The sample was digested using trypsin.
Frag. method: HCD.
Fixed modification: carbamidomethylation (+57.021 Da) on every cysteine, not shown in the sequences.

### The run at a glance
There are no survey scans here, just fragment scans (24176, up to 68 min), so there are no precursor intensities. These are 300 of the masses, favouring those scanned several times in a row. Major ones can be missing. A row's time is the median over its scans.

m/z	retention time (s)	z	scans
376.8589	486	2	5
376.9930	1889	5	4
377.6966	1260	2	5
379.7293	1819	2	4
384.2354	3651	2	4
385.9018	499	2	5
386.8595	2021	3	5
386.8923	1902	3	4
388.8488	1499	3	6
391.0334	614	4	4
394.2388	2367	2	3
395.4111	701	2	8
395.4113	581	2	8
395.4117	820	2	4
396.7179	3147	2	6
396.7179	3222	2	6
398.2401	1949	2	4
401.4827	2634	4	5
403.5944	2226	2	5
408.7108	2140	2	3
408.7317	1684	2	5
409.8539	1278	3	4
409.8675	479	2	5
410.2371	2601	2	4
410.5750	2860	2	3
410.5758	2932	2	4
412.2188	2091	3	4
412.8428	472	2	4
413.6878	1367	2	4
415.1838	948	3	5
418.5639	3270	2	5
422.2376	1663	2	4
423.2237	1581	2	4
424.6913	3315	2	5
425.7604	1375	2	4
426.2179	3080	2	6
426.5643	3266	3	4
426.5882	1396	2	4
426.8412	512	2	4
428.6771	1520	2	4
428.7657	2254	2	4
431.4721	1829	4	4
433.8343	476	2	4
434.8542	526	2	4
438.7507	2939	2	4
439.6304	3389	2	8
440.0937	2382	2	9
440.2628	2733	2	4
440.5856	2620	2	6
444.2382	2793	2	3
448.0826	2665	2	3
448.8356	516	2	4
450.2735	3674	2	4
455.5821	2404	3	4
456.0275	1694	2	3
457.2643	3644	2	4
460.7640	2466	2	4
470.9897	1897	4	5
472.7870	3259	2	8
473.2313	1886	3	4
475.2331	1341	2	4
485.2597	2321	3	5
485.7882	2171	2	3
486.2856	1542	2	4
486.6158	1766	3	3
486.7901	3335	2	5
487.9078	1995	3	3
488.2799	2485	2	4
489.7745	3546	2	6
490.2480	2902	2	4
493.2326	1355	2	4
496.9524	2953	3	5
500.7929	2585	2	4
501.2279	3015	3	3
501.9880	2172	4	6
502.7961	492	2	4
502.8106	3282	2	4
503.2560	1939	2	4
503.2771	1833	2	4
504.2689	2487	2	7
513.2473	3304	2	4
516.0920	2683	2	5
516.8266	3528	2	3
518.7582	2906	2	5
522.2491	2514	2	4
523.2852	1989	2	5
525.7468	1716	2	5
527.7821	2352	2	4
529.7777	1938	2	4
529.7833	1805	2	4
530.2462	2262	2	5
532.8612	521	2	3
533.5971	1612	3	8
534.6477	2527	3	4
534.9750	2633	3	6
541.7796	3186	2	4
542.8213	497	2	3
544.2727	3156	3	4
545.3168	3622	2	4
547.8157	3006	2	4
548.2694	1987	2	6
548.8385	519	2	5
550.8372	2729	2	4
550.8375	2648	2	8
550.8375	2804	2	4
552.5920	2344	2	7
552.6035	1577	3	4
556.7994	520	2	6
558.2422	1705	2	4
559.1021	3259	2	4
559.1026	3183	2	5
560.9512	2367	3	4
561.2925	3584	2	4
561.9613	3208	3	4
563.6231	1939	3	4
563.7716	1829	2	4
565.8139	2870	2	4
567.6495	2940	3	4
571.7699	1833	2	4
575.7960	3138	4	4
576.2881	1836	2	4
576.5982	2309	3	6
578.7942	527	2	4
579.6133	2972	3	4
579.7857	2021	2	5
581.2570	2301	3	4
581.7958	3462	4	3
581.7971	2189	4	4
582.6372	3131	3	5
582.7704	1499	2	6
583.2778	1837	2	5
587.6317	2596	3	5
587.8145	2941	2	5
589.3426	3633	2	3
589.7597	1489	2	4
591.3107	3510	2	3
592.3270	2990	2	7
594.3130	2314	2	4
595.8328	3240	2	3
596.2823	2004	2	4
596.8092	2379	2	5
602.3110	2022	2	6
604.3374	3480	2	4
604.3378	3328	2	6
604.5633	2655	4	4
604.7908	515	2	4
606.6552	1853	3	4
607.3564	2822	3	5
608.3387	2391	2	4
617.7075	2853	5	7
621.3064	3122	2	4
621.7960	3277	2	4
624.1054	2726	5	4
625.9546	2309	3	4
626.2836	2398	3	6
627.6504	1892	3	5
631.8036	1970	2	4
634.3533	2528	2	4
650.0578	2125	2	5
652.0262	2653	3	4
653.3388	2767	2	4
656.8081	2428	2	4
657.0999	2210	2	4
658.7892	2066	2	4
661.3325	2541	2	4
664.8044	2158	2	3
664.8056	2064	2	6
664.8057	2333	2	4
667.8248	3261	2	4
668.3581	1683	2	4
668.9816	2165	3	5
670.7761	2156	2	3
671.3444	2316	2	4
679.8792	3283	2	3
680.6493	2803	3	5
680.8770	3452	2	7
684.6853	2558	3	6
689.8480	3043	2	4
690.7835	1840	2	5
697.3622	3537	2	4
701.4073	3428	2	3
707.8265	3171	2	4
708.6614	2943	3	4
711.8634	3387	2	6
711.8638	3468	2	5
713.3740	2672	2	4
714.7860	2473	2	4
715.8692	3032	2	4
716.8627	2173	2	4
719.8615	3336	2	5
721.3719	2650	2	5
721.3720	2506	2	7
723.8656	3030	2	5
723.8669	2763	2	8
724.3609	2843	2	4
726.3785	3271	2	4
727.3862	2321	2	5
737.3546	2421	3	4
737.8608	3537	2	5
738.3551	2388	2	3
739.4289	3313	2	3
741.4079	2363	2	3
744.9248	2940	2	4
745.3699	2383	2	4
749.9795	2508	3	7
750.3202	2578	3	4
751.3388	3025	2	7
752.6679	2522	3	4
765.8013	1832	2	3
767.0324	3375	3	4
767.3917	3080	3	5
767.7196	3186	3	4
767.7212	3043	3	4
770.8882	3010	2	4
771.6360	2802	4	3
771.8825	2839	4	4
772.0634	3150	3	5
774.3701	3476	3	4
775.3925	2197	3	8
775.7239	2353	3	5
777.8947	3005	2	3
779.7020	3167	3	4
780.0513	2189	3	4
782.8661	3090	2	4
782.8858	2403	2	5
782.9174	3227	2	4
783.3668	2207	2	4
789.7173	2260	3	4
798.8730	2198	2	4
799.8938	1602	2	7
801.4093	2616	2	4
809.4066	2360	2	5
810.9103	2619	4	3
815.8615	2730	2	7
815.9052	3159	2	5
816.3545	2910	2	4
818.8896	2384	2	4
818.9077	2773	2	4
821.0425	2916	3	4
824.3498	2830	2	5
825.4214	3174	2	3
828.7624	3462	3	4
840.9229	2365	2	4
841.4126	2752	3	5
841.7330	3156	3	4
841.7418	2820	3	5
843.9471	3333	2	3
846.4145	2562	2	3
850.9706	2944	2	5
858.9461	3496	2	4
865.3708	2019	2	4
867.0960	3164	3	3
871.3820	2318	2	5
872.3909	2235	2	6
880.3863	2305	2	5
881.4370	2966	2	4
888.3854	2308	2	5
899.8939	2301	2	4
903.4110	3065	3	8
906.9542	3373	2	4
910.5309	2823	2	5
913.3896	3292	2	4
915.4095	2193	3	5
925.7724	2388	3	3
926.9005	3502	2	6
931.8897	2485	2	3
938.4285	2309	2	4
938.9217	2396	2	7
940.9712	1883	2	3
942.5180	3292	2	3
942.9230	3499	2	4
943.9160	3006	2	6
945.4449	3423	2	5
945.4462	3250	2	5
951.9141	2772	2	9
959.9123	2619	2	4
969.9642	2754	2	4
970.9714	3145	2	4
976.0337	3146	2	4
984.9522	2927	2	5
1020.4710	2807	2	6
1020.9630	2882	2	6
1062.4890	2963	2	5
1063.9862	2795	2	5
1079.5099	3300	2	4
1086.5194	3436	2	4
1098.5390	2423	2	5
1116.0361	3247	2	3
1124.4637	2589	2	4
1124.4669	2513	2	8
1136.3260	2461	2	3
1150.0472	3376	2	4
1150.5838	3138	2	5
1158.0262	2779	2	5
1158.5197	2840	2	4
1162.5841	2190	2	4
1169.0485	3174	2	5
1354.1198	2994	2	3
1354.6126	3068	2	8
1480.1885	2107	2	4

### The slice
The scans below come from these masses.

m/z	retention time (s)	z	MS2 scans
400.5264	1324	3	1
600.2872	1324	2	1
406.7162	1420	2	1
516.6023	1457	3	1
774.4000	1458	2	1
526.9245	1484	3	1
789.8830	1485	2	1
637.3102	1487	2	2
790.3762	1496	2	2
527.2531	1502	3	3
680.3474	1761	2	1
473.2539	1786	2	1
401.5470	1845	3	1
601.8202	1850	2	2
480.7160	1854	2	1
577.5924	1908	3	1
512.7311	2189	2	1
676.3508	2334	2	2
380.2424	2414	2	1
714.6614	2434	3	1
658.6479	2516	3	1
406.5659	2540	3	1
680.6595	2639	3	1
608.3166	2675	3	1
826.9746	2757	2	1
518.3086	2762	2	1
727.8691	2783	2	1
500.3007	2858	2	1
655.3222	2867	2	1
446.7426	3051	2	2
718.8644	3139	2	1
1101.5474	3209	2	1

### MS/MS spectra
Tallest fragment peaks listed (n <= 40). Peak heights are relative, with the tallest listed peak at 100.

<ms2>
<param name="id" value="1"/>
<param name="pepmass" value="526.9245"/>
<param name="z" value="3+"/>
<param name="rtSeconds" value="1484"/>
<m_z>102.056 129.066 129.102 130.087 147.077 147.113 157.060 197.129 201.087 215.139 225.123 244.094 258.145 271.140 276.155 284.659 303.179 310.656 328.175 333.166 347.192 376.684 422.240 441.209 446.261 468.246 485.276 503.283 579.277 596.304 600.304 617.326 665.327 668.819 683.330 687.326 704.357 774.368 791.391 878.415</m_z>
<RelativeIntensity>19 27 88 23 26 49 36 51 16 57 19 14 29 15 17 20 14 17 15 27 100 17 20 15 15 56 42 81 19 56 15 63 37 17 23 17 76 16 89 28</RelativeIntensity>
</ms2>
Match: EIKDQSSSSNGVAEK
Confidence in the match: 99%
Annotated peaks: 347.192 (y3) | 791.391 (y8) | 129.102 (y1-H2O) | 503.283 (y5) | 704.357 (y7) | 617.326 (y6) | 215.139 (a2) | 468.246 (b4-H2O) | 596.304 (b5-H2O) | 147.113 (y1) | 485.276 (y5-H2O) | 258.145 (y2-H2O) | 878.415 (y9) | 683.330 (b6-H2O) | 130.087 (y1-NH3) | 102.056 (a1) | 225.123 (b2-H2O) | 276.155 (y2) | 687.326 (y7-NH3) | 668.819 (y13 2+) | 201.087 (int(AE)) | 774.368 (y8-NH3) | 600.304 (y6-NH3) | 446.261 (y4) | 271.140 (int(NGV)) | 244.094 (int(DQ))

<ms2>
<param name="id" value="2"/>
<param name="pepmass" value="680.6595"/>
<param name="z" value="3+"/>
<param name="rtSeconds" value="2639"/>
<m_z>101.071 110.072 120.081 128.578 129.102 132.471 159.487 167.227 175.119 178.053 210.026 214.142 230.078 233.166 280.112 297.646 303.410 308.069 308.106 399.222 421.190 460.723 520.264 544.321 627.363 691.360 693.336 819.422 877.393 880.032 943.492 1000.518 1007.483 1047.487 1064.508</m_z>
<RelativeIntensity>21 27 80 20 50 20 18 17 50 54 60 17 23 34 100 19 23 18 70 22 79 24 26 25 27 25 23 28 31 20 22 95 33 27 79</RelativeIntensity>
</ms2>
Match: CFIVGADNVGSTQM[+15.9949]QQIR
Confidence in the match: 99%
Annotated peaks: 280.112 (a2) | 1000.518 (y9-CH4SO) | 120.081 (imm(F)) | 1064.508 (y9) | 421.190 (b3) | 308.106 (b2) | 175.119 (y1) | 1007.483 (y8) | 877.393 (b8) | 819.422 (y6) | 1047.487 (y9-NH3) | 520.264 (b4) | 691.360 (y5) | 544.321 (y4) | 230.078 (int(DN)) | 943.492 (y8-CH4SO) | 101.071 (imm(Q))

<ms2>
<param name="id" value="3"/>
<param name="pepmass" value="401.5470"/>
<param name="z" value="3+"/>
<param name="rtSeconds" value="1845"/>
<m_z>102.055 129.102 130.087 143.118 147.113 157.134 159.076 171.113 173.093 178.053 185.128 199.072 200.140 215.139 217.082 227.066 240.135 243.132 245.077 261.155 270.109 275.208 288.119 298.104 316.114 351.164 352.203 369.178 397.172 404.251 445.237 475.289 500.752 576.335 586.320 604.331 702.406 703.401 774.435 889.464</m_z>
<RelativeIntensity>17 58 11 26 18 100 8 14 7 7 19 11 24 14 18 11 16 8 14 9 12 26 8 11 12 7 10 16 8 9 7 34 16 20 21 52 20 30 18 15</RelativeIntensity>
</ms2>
Match: ALEDAVEAEKK
Confidence in the match: 99%
Annotated peaks: 157.134 (a2) | 129.102 (y1-H2O) | 604.331 (y5) | 475.289 (y4) | 703.401 (y6) | 275.208 (y2) | 143.118 (int(AV-CO)) | 586.320 (y5-H2O) | 185.128 (b2) | 147.113 (y1) | 217.082 (int(ED-CO)) | 774.435 (y7) | 102.055 (imm(E)) | 500.752 (y9-H2O 2+) | 889.464 (y8) | 171.113 (int(AV)) | 215.139 (int(LE-CO)) | 245.077 (int(ED)) | 316.114 (int(EDA)) | 130.087 (y1-NH3) | 227.066 (int(ED-H2O)) | 298.104 (int(EDA-H2O)) | 352.203 (y6 2+) | 404.251 (y3) | 243.132 (int(LE)) | 445.237 (y8 2+)

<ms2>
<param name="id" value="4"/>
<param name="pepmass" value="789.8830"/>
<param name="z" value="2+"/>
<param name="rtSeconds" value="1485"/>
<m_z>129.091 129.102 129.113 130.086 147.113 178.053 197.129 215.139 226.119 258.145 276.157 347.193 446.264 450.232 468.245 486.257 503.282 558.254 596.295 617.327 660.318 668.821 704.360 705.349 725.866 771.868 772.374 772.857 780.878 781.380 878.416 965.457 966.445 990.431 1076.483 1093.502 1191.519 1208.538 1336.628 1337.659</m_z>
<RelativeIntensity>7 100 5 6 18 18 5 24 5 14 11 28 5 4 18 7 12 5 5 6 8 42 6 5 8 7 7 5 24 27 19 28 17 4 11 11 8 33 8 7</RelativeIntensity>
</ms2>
Same neutral mass as scan 1, in a different charge state and at about the same time. The peaks in common include scan 1's y2, y3, y4, y5, y6, y7, y9 and y13 2+.
Match: EIKDQSSSSNGVAEK
Confidence in the match: 99%
Annotated peaks: 129.102 (y1-H2O) | 668.821 (y13 2+) | 1208.538 (y12) | 965.457 (y10) | 347.193 (y3) | 781.380 (precursor-NH3 2+) | 780.878 (precursor-H2O 2+) | 215.139 (a2) | 878.416 (y9) | 468.245 (b4-H2O) | 147.113 (y1) | 258.145 (y2-H2O) | 503.282 (y5) | 1093.502 (y11) | 276.157 (y2) | 1076.483 (b10) | 1336.628 (y13) | 1191.519 (y12-NH3) | 660.318 (y13-NH3 2+) | 486.257 (b4) | 130.086 (y1-NH3) | 704.360 (y7) | 617.327 (y6) | 596.295 (b5-H2O) | 558.254 (b11-H2O 2+) | 446.264 (y4)

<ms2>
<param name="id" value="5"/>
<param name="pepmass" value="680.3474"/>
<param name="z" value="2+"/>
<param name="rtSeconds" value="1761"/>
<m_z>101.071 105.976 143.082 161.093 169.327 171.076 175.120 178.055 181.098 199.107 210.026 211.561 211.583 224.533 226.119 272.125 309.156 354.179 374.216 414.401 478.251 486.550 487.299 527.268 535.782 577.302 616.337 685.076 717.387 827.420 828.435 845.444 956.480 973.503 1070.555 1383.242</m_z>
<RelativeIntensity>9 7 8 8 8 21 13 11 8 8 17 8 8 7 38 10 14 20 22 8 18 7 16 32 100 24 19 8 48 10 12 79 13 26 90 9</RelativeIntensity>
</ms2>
Match: TSTPQQTEIAQR
Confidence in the match: 99%
Annotated peaks: 535.782 (y9 2+) | 1070.555 (y9) | 845.444 (y7) | 717.387 (y6) | 226.119 (int(PQ)) | 527.268 (y9-NH3 2+) | 973.503 (y8) | 577.302 (y10-H2O 2+) | 374.216 (y3) | 171.076 (b2-H2O) | 354.179 (int(PQQ)) | 616.337 (y5) | 478.251 (y8-H2O 2+) | 487.299 (y4) | 956.480 (y8-NH3) | 175.120 (y1) | 272.125 (b3-H2O) | 101.071 (imm(Q)) | 161.093 (a2) | 181.098 (int(TP-H2O)) | 199.107 (int(TP))

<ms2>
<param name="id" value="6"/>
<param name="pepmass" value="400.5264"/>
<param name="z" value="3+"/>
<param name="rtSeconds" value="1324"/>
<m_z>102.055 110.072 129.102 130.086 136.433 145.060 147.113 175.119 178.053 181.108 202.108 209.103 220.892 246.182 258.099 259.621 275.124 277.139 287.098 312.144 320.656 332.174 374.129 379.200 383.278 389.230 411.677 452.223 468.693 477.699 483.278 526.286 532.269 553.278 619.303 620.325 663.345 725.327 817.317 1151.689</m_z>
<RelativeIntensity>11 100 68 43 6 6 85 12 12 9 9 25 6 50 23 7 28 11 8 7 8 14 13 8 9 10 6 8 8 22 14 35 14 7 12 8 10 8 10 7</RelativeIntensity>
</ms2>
Match: HAKDESGNDVK
Confidence in the match: 99%
Annotated peaks: 110.072 (imm(H)) | 147.113 (y1) | 129.102 (y1-H2O) | 246.182 (y2) | 130.086 (y1-NH3) | 209.103 (b2) | 477.699 (b9 2+) | 532.269 (y5) | 374.129 (int(SGND)) | 619.303 (y6) | 102.055 (imm(E)) | 181.108 (y3 2+) | 725.327 (b7) | 468.693 (b9-H2O 2+) | 287.098 (int(GND)) | 452.223 (b4) | 411.677 (b8-NH3 2+) | 145.060 (int(SG))

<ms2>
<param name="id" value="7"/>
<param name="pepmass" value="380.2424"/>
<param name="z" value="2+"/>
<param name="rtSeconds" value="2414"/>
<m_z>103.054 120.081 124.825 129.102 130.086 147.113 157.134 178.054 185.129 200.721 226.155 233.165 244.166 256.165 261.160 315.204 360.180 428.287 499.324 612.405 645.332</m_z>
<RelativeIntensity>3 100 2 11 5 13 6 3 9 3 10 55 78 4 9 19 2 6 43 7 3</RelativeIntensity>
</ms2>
Match: FIALAPK
Confidence in the match: 99%
Annotated peaks: 120.081 (imm(F)) | 244.166 (y2) | 233.165 (a2) | 499.324 (y5) | 315.204 (y3) | 147.113 (y1) | 129.102 (y1-H2O) | 226.155 (y2-H2O) | 185.129 (int(IA)) | 261.160 (b2) | 612.405 (y6) | 157.134 (int(IA-CO)) | 428.287 (y4) | 130.086 (y1-NH3) | 256.165 (int(ALA))

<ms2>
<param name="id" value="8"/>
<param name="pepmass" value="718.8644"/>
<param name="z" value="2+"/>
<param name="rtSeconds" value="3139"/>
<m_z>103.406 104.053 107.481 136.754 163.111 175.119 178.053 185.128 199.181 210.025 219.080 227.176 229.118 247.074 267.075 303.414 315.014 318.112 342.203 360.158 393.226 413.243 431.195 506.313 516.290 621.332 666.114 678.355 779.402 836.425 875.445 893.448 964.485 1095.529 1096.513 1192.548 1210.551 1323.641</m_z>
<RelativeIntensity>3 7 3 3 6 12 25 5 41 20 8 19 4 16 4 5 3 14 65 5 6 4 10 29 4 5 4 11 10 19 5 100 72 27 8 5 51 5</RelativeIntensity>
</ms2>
Match: LLDMAGGTGDIAFR
Confidence in the match: 99%
Annotated peaks: 893.448 (y9) | 964.485 (y10) | 342.203 (b3) | 1210.551 (y12) | 199.181 (a2) | 506.313 (y4) | 1095.529 (y11) | 227.176 (b2) | 836.425 (y8) | 247.074 (int(DM)) | 318.112 (int(DMA)) | 175.119 (y1) | 678.355 (y6) | 431.195 (int(LDMA)) | 779.402 (y7) | 219.080 (int(DM-CO)) | 104.053 (imm(M)) | 393.226 (y3) | 360.158 (int(LDM)) | 1192.548 (y12-H2O) | 1323.641 (y13) | 621.332 (y5) | 185.128 (int(IA)) | 875.445 (y9-H2O) | 229.118 (int(LD))

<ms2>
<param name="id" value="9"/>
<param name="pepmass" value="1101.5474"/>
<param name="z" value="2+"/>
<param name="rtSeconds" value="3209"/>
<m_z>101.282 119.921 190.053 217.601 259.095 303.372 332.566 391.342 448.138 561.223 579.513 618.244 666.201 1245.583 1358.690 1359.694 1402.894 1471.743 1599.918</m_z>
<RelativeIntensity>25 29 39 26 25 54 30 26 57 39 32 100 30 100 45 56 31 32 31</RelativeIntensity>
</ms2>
Match: [+42.0106]-M[+15.9949]EEIGIILPEKDDQVTDAK
Confidence in the match: 90%
Annotated peaks: 618.244 (b5) | 1245.583 (y11) | 448.138 (b3) | 1359.694 (y12 iso1) | 1358.690 (y12) | 561.223 (b4) | 190.053 (b1)

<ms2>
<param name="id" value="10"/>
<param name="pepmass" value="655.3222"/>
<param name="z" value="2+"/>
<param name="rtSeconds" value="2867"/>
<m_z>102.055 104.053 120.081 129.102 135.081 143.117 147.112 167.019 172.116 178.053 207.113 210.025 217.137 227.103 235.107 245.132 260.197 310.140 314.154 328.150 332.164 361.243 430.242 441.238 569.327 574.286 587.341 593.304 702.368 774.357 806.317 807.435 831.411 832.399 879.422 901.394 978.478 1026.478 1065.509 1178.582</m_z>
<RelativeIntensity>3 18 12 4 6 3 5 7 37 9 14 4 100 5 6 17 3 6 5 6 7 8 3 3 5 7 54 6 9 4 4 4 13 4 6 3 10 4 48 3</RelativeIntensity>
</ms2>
Match: MISFEDPETIK
Confidence in the match: 99%
Annotated peaks: 217.137 (a2) | 587.341 (y5) | 1065.509 (y9) | 104.053 (imm(M)) | 245.132 (b2) | 207.113 (int(SF-CO)) | 831.411 (y7) | 120.081 (imm(F)) | 978.478 (y8) | 702.368 (y6) | 361.243 (y3) | 332.164 (b3) | 235.107 (int(SF)) | 310.140 (int(PET-H2O)) | 328.150 (int(PET)) | 314.154 (b3-H2O) | 227.103 (int(PE)) | 147.112 (y1) | 569.327 (y5-H2O) | 129.102 (y1-H2O) | 441.238 (int(PETI)) | 102.055 (imm(E)) | 260.197 (y2)

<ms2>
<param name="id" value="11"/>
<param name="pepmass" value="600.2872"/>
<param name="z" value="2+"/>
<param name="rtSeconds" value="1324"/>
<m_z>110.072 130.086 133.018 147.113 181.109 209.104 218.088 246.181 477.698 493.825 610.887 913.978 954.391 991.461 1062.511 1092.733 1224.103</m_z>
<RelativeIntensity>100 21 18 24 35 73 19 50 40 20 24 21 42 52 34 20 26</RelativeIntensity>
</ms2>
Same neutral mass as scan 6, in a different charge state and at about the same time. Recurring here: that scan's b2, b9 2+, y1 and y2.
Match: HAKDESGNDVK
Confidence in the match: 90%
Annotated peaks: 110.072 (imm(H)) | 209.104 (b2) | 991.461 (y9) | 246.181 (y2) | 954.391 (b9) | 477.698 (b9 2+) | 181.109 (a2) | 1062.511 (y10) | 147.113 (y1) | 130.086 (y1-NH3)

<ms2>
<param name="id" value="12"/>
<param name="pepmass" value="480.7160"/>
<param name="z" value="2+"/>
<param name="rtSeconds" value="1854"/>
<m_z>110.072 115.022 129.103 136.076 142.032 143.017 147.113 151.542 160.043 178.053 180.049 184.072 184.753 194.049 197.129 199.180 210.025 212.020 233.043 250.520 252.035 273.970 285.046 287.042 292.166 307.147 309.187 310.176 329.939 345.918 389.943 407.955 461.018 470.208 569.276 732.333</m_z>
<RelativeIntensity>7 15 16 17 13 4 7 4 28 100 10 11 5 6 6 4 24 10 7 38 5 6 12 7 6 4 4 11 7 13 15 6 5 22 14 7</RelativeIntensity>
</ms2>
Match: NNYVCYK
Confidence in the match: 98%
Annotated peaks: 470.208 (y3) | 136.076 (imm(Y)) | 129.103 (y1-H2O) | 569.276 (y4) | 310.176 (y2) | 147.113 (y1) | 732.333 (y5) | 292.166 (y2-H2O)

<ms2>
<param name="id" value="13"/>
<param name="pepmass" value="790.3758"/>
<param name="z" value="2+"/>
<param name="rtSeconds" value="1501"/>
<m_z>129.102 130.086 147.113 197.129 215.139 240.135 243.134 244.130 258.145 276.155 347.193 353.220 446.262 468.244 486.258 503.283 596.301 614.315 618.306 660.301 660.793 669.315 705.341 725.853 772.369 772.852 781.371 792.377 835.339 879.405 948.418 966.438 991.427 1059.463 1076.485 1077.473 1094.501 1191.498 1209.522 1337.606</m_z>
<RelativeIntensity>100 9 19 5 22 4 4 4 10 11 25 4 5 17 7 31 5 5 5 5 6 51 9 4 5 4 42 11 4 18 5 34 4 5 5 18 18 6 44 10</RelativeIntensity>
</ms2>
Compared with scan 1, the neutral mass is about 0.99 Da heavier. Shared peaks include scan 1's y1, y2, y3, y4 and y5. Shifted by that mass, divided by the ion's charge: that scan's y6 to 618.306, y7 to 705.341, y8 to 792.377, y9 to 879.405, y13 2+ to 669.315.
Match: EIKDQSSSSN[+0.9840]GVAEK
Confidence in the match: 99%
Annotated peaks: 129.102 (y1-H2O) | 669.315 (y13 2+) | 1209.522 (y12) | 781.371 (precursor-H2O 2+) | 966.438 (y10) | 503.283 (y5) | 347.193 (y3) | 215.139 (a2) | 147.113 (y1) | 879.405 (y9) | 1077.473 (b10) | 1094.501 (y11) | 468.244 (b4-H2O) | 792.377 (y8) | 276.155 (y2) | 1337.606 (y13) | 258.145 (y2-H2O) | 705.341 (y7) | 130.086 (y1-NH3) | 486.258 (b4) | 660.793 (y13-NH3 2+) | 618.306 (y6) | 446.262 (y4) | 1059.463 (b10-H2O) | 1076.485 (y11-H2O) | 614.315 (b5) | 596.301 (b5-H2O) | 948.418 (y10-H2O) | 660.301 (y13-H2O 2+) | 725.853 (y14 2+) | 244.130 (int(KD)) | 243.134 (b2) | 353.220 (b3-H2O)

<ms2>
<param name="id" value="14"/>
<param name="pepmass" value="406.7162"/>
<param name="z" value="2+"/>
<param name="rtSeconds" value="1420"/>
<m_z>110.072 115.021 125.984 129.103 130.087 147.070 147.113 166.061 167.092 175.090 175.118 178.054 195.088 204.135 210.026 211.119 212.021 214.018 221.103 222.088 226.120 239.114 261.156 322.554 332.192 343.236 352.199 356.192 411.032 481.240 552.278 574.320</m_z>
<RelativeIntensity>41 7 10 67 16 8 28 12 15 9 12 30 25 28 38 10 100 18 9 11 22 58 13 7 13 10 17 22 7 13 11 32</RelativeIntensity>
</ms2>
Match: THLEANK
Confidence in the match: 99%
Annotated peaks: 129.103 (y1-H2O) | 239.114 (b2) | 110.072 (imm(H)) | 574.320 (y5) | 147.113 (y1) | 356.192 (y6 2+) | 352.199 (b3) | 130.087 (y1-NH3) | 332.192 (y3) | 481.240 (b4) | 261.156 (y2) | 552.278 (b5) | 211.119 (a2) | 221.103 (b2-H2O)

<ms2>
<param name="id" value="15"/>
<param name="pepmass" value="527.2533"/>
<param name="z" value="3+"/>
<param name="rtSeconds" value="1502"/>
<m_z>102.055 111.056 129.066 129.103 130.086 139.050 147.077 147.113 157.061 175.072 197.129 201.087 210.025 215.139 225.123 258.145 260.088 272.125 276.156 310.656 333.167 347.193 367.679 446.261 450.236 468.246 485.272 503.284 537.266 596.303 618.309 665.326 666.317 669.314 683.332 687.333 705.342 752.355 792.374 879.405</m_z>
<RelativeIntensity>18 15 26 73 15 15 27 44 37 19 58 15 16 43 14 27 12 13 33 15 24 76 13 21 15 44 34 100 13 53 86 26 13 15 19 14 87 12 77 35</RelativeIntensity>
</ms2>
The same neutral mass as scan 13, in a different charge state and at about the same time. The peaks in common include that scan's y3, y4, y5, y6, y7, y8, y9 and y13 2+.
Match: EIKDQSSSSN[+0.9840]GVAEK
Confidence in the match: 99%
Annotated peaks: 503.284 (y5) | 705.342 (y7) | 618.309 (y6) | 792.374 (y8) | 347.193 (y3) | 129.103 (y1-H2O) | 596.303 (b5-H2O) | 468.246 (b4-H2O) | 147.113 (y1) | 215.139 (a2) | 157.061 (int(SS-H2O)) | 879.405 (y9) | 485.272 (y5-H2O) | 276.156 (y2) | 147.077 (int(SS-CO)) | 258.145 (y2-H2O) | 446.261 (y4) | 683.332 (b6-H2O) | 175.072 (int(SS)) | 102.055 (a1) | 130.086 (y1-NH3) | 669.314 (y13 2+) | 201.087 (int(AE)) | 687.333 (y7-H2O) | 225.123 (b2-H2O) | 272.125 (int(N[+0.9840]GV)) | 260.088 (int(SN[+0.9840]G))

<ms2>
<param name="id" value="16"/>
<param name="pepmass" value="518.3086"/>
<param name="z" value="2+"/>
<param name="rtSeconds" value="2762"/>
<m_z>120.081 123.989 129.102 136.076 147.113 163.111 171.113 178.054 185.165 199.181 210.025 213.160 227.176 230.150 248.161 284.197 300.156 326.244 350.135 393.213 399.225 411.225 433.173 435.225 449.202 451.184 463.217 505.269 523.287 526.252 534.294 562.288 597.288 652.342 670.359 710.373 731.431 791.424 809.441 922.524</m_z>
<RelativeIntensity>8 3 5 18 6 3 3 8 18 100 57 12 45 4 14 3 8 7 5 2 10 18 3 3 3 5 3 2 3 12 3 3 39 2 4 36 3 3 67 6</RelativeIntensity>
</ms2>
Match: LIVIADYTK
Confidence in the match: 99%
Annotated peaks: 199.181 (a2) | 809.441 (y7) | 227.176 (b2) | 597.288 (y5) | 710.373 (y6) | 185.165 (int(IV-CO)) | 411.225 (y3) | 136.076 (imm(Y)) | 248.161 (y2) | 213.160 (int(IV)) | 526.252 (y4) | 399.225 (int(VIAD)) | 300.156 (int(IAD)) | 326.244 (b3) | 922.524 (y8) | 147.113 (y1) | 451.184 (int(ADYT)) | 350.135 (int(ADY)) | 129.102 (y1-H2O) | 230.150 (y2-H2O) | 791.424 (y7-H2O) | 463.217 (int(IADY)) | 284.197 (int(VIA)) | 393.213 (y3-H2O)

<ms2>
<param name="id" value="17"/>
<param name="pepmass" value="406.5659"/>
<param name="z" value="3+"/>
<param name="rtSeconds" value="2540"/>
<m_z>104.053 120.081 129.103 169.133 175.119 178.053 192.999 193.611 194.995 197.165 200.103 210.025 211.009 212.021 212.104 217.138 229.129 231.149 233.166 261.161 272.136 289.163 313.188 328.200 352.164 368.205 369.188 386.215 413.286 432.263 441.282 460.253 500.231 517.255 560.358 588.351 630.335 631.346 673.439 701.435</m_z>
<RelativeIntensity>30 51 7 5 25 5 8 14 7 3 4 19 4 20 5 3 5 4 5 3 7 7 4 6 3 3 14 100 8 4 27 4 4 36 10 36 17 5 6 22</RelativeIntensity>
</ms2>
Match: KGAALFLMPNR
Confidence in the match: 99%
Annotated peaks: 386.215 (y3) | 120.081 (b3-H2O 2+) | 517.255 (y4) | 588.351 (b6) | 104.053 (imm(M)) | 441.282 (b5) | 175.119 (y1) | 701.435 (b7) | 630.335 (y5) | 369.188 (y3-NH3) | 193.611 (y3 2+) | 560.358 (a6) | 413.286 (a5) | 272.136 (y2-NH3) | 289.163 (y2) | 673.439 (a7) | 328.200 (b4) | 212.104 (int(PN)) | 233.166 (int(LF-CO)) | 313.188 (int(GAAL)) | 200.103 (int(GAA)) | 500.231 (y4-NH3) | 368.205 (y3-H2O) | 261.161 (int(LF))

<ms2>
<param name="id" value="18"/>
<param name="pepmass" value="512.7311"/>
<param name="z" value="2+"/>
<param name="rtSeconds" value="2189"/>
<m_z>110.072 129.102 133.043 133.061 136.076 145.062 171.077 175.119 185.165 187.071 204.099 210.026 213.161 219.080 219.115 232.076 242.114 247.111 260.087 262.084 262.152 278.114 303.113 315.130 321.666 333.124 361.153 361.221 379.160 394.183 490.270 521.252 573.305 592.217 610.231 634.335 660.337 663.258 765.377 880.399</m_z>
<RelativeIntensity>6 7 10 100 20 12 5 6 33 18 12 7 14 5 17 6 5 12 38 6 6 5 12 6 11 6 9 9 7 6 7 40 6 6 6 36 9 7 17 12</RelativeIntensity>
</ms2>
Match: SGDMLCVSR
Confidence in the match: 99%
Annotated peaks: 521.252 (y4) | 260.087 (b3) | 634.335 (y5) | 765.377 (y6) | 145.062 (b2) | 880.399 (y7) | 133.043 (imm(C(cam))) | 361.221 (y3) | 262.152 (y2) | 175.119 (y1)

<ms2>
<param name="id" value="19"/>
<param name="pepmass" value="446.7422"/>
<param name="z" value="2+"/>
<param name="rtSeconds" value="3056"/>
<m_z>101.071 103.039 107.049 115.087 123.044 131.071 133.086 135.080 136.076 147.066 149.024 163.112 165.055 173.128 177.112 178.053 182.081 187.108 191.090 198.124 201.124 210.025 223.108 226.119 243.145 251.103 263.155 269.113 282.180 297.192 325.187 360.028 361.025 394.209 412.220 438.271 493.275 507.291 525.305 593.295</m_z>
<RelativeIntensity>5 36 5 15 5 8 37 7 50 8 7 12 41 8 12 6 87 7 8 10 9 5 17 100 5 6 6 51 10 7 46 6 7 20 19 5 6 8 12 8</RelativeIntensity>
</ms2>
Match: LSVPQVSY
Confidence in the match: 99%
Annotated peaks: 182.081 (y1) | 269.113 (y2) | 136.076 (imm(Y)) | 325.187 (int(VPQ)) | 412.220 (int(SVPQ)) | 525.305 (b5) | 282.180 (b3-H2O) | 201.124 (b2) | 593.295 (y5) | 507.291 (b5-H2O) | 173.128 (a2) | 251.103 (y2-H2O) | 101.071 (imm(Q))

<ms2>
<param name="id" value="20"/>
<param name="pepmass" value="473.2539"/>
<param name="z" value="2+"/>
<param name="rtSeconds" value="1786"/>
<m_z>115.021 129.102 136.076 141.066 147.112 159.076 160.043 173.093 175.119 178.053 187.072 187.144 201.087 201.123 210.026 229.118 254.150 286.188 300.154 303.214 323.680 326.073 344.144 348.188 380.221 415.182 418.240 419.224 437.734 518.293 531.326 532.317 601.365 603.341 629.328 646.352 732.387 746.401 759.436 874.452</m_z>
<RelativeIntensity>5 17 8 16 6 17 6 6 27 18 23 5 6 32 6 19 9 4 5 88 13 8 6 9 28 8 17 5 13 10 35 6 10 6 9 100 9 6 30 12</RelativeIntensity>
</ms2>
Match: ADIDLDKR
Confidence in the match: 99%
Annotated peaks: 646.352 (y5) | 303.214 (y2) | 531.326 (y4) | 201.123 (int(DI-CO)) | 759.436 (y6) | 380.221 (y6 2+) | 175.119 (y1) | 187.072 (b2) | 229.118 (int(DI)) | 418.240 (y3) | 159.076 (a2) | 437.734 (y7 2+) | 323.680 (y5 2+) | 629.328 (y5-NH3) | 415.182 (b4) | 344.144 (int(DID)) | 300.154 (b3) | 286.188 (y2-NH3)
Probable co-eluting peptide: LTEAIANSK, charge 2, m/z 473.76; its peaks: 147.112 (y1) | 348.188 (y3) | 419.224 (y4) | 603.341 (y6) | 732.387 (y7)

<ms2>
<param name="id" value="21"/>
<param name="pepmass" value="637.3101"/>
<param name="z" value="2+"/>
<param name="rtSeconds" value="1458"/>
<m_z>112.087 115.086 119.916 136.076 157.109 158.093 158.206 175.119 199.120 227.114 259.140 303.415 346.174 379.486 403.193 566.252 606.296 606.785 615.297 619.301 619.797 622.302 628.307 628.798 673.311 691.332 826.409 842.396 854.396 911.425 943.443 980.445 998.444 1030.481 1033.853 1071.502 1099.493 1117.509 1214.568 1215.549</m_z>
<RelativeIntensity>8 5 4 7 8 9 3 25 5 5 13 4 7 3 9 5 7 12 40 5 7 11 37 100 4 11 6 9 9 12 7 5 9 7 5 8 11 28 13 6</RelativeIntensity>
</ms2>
Match: RSSTGTTYGSTR
Confidence in the match: 99%
Annotated peaks: 628.798 (precursor-NH3 2+) | 628.307 (precursor-H2O 2+) | 1117.509 (y11) | 175.119 (y1) | 259.140 (y2-NH3) | 911.425 (b9) | 1099.493 (b11) | 691.332 (b7) | 403.193 (y4-NH3) | 842.396 (y8) | 998.444 (b10) | 854.396 (b8) | 158.093 (y1-NH3) | 112.087 (imm(R-NH3)) | 157.109 (y1-H2O) | 1071.502 (a11) | 1030.481 (y10) | 136.076 (imm(Y)) | 943.443 (y9) | 346.174 (b7 2+) | 980.445 (b10-H2O) | 227.114 (b2-NH3) | 566.252 (y5-NH3)

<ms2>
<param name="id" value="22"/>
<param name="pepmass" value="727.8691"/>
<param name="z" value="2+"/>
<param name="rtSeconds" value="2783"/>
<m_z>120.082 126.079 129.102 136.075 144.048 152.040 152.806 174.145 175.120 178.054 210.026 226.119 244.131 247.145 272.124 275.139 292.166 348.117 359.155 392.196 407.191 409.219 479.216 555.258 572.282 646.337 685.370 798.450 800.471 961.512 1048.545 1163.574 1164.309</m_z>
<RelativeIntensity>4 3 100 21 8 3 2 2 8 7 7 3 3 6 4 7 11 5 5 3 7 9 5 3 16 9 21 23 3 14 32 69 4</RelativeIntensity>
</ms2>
Match: YKDSYLLYSFR
Confidence in the match: 99%
Annotated peaks: 1163.574 (y9) | 1048.545 (y8) | 798.450 (y6) | 685.370 (y5) | 136.075 (imm(Y)) | 572.282 (y4) | 961.512 (y7) | 292.166 (b2) | 409.219 (y3) | 646.337 (y10 2+) | 175.120 (y1) | 275.139 (b2-NH3) | 407.191 (b3) | 479.216 (int(DSYL)) | 120.082 (imm(F)) | 555.258 (y4-NH3) | 244.131 (int(KD)) | 392.196 (y3-NH3)

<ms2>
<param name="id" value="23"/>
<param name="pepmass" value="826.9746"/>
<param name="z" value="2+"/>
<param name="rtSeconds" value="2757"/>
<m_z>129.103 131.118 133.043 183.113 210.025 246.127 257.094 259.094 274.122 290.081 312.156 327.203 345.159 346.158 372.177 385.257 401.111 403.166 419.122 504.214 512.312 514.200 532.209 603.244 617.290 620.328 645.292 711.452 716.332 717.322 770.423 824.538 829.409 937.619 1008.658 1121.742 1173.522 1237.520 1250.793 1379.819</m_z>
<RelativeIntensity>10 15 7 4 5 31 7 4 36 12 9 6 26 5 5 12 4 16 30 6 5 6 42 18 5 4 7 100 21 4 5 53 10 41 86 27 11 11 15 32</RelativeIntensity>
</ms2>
Match: ICEEIAIIPTKPLR
Confidence in the match: 99%
Annotated peaks: 711.452 (y6) | 1008.658 (y9) | 824.538 (y7) | 532.209 (b4) | 937.619 (y8) | 274.122 (b2) | 1379.819 (y12) | 246.127 (a2) | 419.122 (int(CEE)) | 1121.742 (y10) | 716.332 (b6) | 403.166 (b3) | 1250.793 (y11) | 290.081 (int(CE)) | 385.257 (y3) | 829.409 (b7) | 645.292 (b5) | 133.043 (imm(C(cam))) | 327.203 (int(PTK)) | 514.200 (b4-H2O) | 504.214 (a4) | 372.177 (int(EEI)) | 401.111 (int(CEE-H2O)) | 259.094 (int(EE))

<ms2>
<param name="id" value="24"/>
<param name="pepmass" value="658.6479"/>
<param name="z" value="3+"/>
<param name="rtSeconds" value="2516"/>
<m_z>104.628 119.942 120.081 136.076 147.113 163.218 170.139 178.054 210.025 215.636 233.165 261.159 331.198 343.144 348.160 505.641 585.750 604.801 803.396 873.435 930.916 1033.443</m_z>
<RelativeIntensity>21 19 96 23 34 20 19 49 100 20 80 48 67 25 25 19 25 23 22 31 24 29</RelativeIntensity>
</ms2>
Match: IFAEITEHCGELENPSK
Confidence in the match: 90%
Annotated peaks: 120.081 (imm(F)) | 233.165 (a2) | 331.198 (y3) | 261.159 (b2) | 147.113 (y1) | 873.435 (y8) | 1033.443 (y9) | 930.916 (y16 2+)

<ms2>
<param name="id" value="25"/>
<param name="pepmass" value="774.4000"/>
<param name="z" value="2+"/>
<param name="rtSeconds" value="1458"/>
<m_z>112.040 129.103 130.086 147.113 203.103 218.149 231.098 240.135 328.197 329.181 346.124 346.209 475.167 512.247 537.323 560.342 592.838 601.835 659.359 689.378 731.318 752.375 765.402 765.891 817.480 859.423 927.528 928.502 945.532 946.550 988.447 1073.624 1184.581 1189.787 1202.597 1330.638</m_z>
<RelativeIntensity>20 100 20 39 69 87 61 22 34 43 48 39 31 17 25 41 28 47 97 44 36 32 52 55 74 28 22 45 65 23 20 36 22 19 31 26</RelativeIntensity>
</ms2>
Match: TEDEKQKETIQAK
Confidence in the match: 99%
Annotated peaks: 129.103 (y1-H2O) | 659.359 (y11 2+) | 218.149 (y2) | 817.480 (y7) | 203.103 (a2) | 945.532 (y8) | 231.098 (b2) | 765.891 (precursor-NH3 2+) | 765.402 (precursor-H2O 2+) | 346.124 (b3) | 601.835 (y10 2+) | 928.502 (y8-NH3) | 689.378 (y6) | 329.181 (y3-NH3) | 560.342 (y5) | 346.209 (y3) | 147.113 (y1) | 731.318 (b6) | 1073.624 (y9) | 328.197 (y3-H2O) | 475.167 (b4) | 1202.597 (b10) | 859.423 (b7) | 592.838 (y10-H2O 2+) | 1330.638 (b11) | 537.323 (y9 2+) | 1184.581 (b10-H2O) | 927.528 (y8-H2O) | 130.086 (y1-NH3) | 988.447 (b8)

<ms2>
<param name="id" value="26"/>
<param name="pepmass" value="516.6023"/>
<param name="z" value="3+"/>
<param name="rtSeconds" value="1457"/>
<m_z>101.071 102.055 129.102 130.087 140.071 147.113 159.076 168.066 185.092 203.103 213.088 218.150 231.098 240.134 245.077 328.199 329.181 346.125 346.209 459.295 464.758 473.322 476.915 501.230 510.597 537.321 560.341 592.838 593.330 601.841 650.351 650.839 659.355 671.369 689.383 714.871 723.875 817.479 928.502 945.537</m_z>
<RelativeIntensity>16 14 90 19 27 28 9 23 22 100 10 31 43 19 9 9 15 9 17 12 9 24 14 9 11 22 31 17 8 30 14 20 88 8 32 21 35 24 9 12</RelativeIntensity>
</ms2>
Same neutral mass as scan 25, in a different charge state and at about the same time. Shared peaks include that scan's y3, y5, y6, y7, y8, y9 2+, y10 2+ and y11 2+.
Match: TEDEKQKETIQAK
Confidence in the match: 99%
Annotated peaks: 203.103 (a2) | 129.102 (y1-H2O) | 659.355 (y11 2+) | 231.098 (b2) | 723.875 (y12 2+) | 689.383 (y6) | 560.341 (y5) | 218.150 (y2) | 601.841 (y10 2+) | 147.113 (y1) | 817.479 (y7) | 537.321 (y9 2+) | 714.871 (y12-H2O 2+) | 650.839 (y11-NH3 2+) | 130.087 (y1-NH3) | 592.838 (y10-H2O 2+) | 346.209 (y3) | 101.071 (imm(Q)) | 329.181 (y3-NH3) | 102.055 (imm(E)) | 650.351 (y11-H2O 2+) | 945.537 (y8) | 459.295 (y4) | 510.597 (precursor-H2O 3+) | 213.088 (b2-H2O) | 245.077 (int(ED)) | 928.502 (y8-NH3) | 464.758 (y8-NH3 2+) | 346.125 (b3) | 501.230 (int(DEKQ)) | 328.199 (y3-H2O) | 593.330 (y10-NH3 2+) | 671.369 (y6-H2O)

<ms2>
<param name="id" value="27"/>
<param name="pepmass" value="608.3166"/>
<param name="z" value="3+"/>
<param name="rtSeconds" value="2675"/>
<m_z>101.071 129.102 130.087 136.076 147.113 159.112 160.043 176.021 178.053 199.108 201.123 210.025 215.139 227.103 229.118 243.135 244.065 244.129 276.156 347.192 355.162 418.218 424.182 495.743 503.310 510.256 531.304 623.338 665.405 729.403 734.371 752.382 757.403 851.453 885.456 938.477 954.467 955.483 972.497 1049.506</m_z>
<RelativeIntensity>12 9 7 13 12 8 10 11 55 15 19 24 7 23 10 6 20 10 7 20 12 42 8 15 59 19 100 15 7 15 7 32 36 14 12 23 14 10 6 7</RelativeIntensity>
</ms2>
Match: RFNIPEQSVELYAEK
Confidence in the match: 99%
Annotated peaks: 531.304 (b4) | 503.310 (a4) | 418.218 (b3) | 757.403 (b6) | 752.382 (y6) | 227.103 (int(PE)) | 938.477 (y8) | 347.192 (y3) | 510.256 (y4) | 201.123 (int(VE-CO)) | 623.338 (y5) | 729.403 (a6) | 199.108 (int(PE-CO)) | 954.467 (b8-H2O) | 851.453 (y7) | 136.076 (imm(Y)) | 355.162 (int(PEQ)) | 147.113 (y1) | 101.071 (imm(Q)) | 885.456 (b7) | 229.118 (int(VE)) | 129.102 (y1-H2O) | 734.371 (y6-H2O) | 1049.506 (y9-NH3) | 130.087 (y1-NH3) | 215.139 (int(EL-CO)) | 276.156 (y2) | 972.497 (b8) | 243.135 (int(EL))

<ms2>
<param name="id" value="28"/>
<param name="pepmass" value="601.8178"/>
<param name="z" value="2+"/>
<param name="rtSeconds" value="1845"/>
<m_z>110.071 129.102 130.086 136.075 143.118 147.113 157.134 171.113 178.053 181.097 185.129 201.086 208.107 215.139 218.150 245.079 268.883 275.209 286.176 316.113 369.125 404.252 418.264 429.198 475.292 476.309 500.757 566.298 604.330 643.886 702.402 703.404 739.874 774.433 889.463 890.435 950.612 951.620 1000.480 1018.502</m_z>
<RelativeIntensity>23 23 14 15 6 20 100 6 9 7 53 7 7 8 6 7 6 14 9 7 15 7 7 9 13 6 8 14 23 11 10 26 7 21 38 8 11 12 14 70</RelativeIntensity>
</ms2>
The same neutral mass as scan 3, in a different charge state and at about the same time. Shared peaks include that scan's y1, y2, y3, y4, y5, y6, y7 and y8.
Match: ALEDAVEAEKK
Confidence in the match: 99%
Annotated peaks: 157.134 (a2) | 1018.502 (y9) | 185.129 (b2) | 889.463 (y8) | 703.404 (y6) | 129.102 (y1-H2O) | 604.330 (y5) | 774.433 (y7) | 147.113 (y1) | 566.298 (y10 2+) | 275.209 (y2) | 130.086 (y1-NH3) | 475.292 (y4) | 429.198 (b4) | 286.176 (a3) | 500.757 (y9-H2O 2+) | 245.079 (int(ED)) | 404.252 (y3) | 316.113 (int(EDA)) | 201.086 (int(EA)) | 171.113 (int(AV)) | 143.118 (int(AV-CO))

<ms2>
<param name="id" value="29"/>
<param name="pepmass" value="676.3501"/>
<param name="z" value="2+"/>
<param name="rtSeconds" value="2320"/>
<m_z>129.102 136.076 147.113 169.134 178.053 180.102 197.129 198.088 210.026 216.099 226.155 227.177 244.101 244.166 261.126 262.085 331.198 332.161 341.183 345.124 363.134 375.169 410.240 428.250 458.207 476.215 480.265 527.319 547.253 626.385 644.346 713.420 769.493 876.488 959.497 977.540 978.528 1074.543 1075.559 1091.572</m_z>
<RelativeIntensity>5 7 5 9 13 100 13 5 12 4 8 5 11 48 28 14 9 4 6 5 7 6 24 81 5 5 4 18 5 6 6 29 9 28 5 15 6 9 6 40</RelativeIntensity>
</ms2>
Match: IM[+15.9949]NTYSVVPSPK
Confidence in the match: 99%
Annotated peaks: 428.250 (y4) | 244.166 (y2) | 1091.572 (y10) | 713.420 (y7) | 261.126 (b2) | 876.488 (y8) | 410.240 (y4-H2O) | 527.319 (y5) | 977.540 (y9) | 262.085 (int(M[+15.9949]N)) | 197.129 (b2-CH4SO) | 331.198 (y3) | 1074.543 (y10-NH3) | 226.155 (y2-H2O) | 136.076 (imm(Y)) | 363.134 (int(M[+15.9949]NT)) | 375.169 (b3) | 644.346 (precursor-CH4SO 2+) | 626.385 (y6) | 476.215 (b4) | 129.102 (y1-H2O) | 147.113 (y1) | 198.088 (int(NT-H2O)) | 458.207 (b4-H2O) | 345.124 (int(M[+15.9949]NT-H2O)) | 480.265 (y9-H2O 2+) | 216.099 (int(NT))

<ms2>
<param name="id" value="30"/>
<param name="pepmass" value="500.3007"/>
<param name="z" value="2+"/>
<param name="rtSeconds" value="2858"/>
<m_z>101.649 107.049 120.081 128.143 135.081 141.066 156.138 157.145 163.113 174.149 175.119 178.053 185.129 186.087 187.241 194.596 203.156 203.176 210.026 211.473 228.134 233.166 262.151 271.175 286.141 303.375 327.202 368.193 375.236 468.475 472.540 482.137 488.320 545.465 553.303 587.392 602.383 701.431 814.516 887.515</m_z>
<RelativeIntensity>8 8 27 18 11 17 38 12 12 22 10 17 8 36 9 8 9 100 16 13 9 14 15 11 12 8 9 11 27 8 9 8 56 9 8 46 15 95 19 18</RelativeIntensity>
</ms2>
Match: GGALNVLLSR
Confidence in the match: 99%
Annotated peaks: 701.431 (y6) | 488.320 (y4) | 587.392 (y5) | 186.087 (b3) | 375.236 (y3) | 814.516 (y7) | 262.151 (y2) | 175.119 (y1) | 327.202 (int(LNV))

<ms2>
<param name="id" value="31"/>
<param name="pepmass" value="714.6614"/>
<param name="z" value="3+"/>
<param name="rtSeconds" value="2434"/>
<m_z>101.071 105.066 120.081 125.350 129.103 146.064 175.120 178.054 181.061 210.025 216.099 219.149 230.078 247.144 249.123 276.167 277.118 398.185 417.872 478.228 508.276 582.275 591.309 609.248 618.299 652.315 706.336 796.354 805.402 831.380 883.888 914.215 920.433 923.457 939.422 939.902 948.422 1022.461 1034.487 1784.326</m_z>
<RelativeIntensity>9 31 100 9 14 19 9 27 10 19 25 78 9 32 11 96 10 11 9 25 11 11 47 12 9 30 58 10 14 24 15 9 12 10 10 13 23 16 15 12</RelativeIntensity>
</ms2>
Match: VFENNNFDKNDVDLSDTR
Confidence in the match: 99%
Annotated peaks: 120.081 (imm(F)) | 276.167 (y2) | 219.149 (a2) | 706.336 (y6) | 591.309 (y5) | 247.144 (b2) | 478.228 (y4) | 948.422 (y16 2+) | 1034.487 (y9) | 883.888 (y15 2+) | 805.402 (y7) | 939.902 (y16-NH3 2+) | 920.433 (y8) | 249.123 (int(FE-CO)) | 939.422 (y16-H2O 2+) | 277.118 (int(FE)) | 230.078 (int(ND)) | 175.120 (y1)

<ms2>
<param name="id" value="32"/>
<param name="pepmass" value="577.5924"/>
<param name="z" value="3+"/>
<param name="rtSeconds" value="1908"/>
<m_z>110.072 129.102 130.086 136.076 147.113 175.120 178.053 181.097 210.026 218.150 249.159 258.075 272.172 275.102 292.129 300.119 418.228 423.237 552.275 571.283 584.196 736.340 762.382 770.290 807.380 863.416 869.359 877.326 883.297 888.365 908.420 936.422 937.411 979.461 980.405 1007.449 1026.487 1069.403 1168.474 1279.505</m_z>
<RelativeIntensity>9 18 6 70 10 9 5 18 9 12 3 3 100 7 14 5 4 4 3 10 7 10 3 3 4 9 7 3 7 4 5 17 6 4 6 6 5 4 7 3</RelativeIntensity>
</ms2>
Match: YQVSVHESDDPSDPR
Confidence in the match: 90%
Annotated peaks: 272.172 (y2) | 136.076 (imm(Y)) | 292.129 (b2) | 571.283 (y5) | 175.120 (y1) | 110.072 (imm(H)) | 275.102 (b2-NH3) | 300.119 (int(DPS)) | 888.365 (y8) | 423.237 (int(VSVH))

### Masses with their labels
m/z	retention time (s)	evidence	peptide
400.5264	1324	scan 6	HAKDESGNDVK
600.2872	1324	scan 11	HAKDESGNDVK
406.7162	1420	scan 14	THLEANK
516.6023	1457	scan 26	TEDEKQKETIQAK
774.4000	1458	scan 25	TEDEKQKETIQAK
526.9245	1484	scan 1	EIKDQSSSSNGVAEK
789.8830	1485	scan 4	EIKDQSSSSNGVAEK
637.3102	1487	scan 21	RSSTGTTYGSTR
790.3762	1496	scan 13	EIKDQSSSSN[+0.9840]GVAEK
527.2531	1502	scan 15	EIKDQSSSSN[+0.9840]GVAEK
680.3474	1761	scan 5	TSTPQQTEIAQR
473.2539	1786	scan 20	ADIDLDKR
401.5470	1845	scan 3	ALEDAVEAEKK
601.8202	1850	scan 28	ALEDAVEAEKK
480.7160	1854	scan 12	NNYVCYK
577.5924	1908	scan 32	YQVSVHESDDPSDPR
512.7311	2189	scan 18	SGDMLCVSR
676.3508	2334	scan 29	IM[+15.9949]NTYSVVPSPK
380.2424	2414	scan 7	FIALAPK
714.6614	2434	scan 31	VFENNNFDKNDVDLSDTR
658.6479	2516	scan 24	IFAEITEHCGELENPSK
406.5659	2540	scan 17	KGAALFLMPNR
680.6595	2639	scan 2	CFIVGADNVGSTQM[+15.9949]QQIR
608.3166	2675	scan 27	RFNIPEQSVELYAEK
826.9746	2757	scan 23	ICEEIAIIPTKPLR
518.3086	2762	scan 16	LIVIADYTK
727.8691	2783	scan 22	YKDSYLLYSFR
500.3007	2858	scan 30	GGALNVLLSR
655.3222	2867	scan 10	MISFEDPETIK
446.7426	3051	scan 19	LSVPQVSY
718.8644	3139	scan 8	LLDMAGGTGDIAFR
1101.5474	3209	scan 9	[+42.0106]-M[+15.9949]EEIGIILPEKDDQVTDAK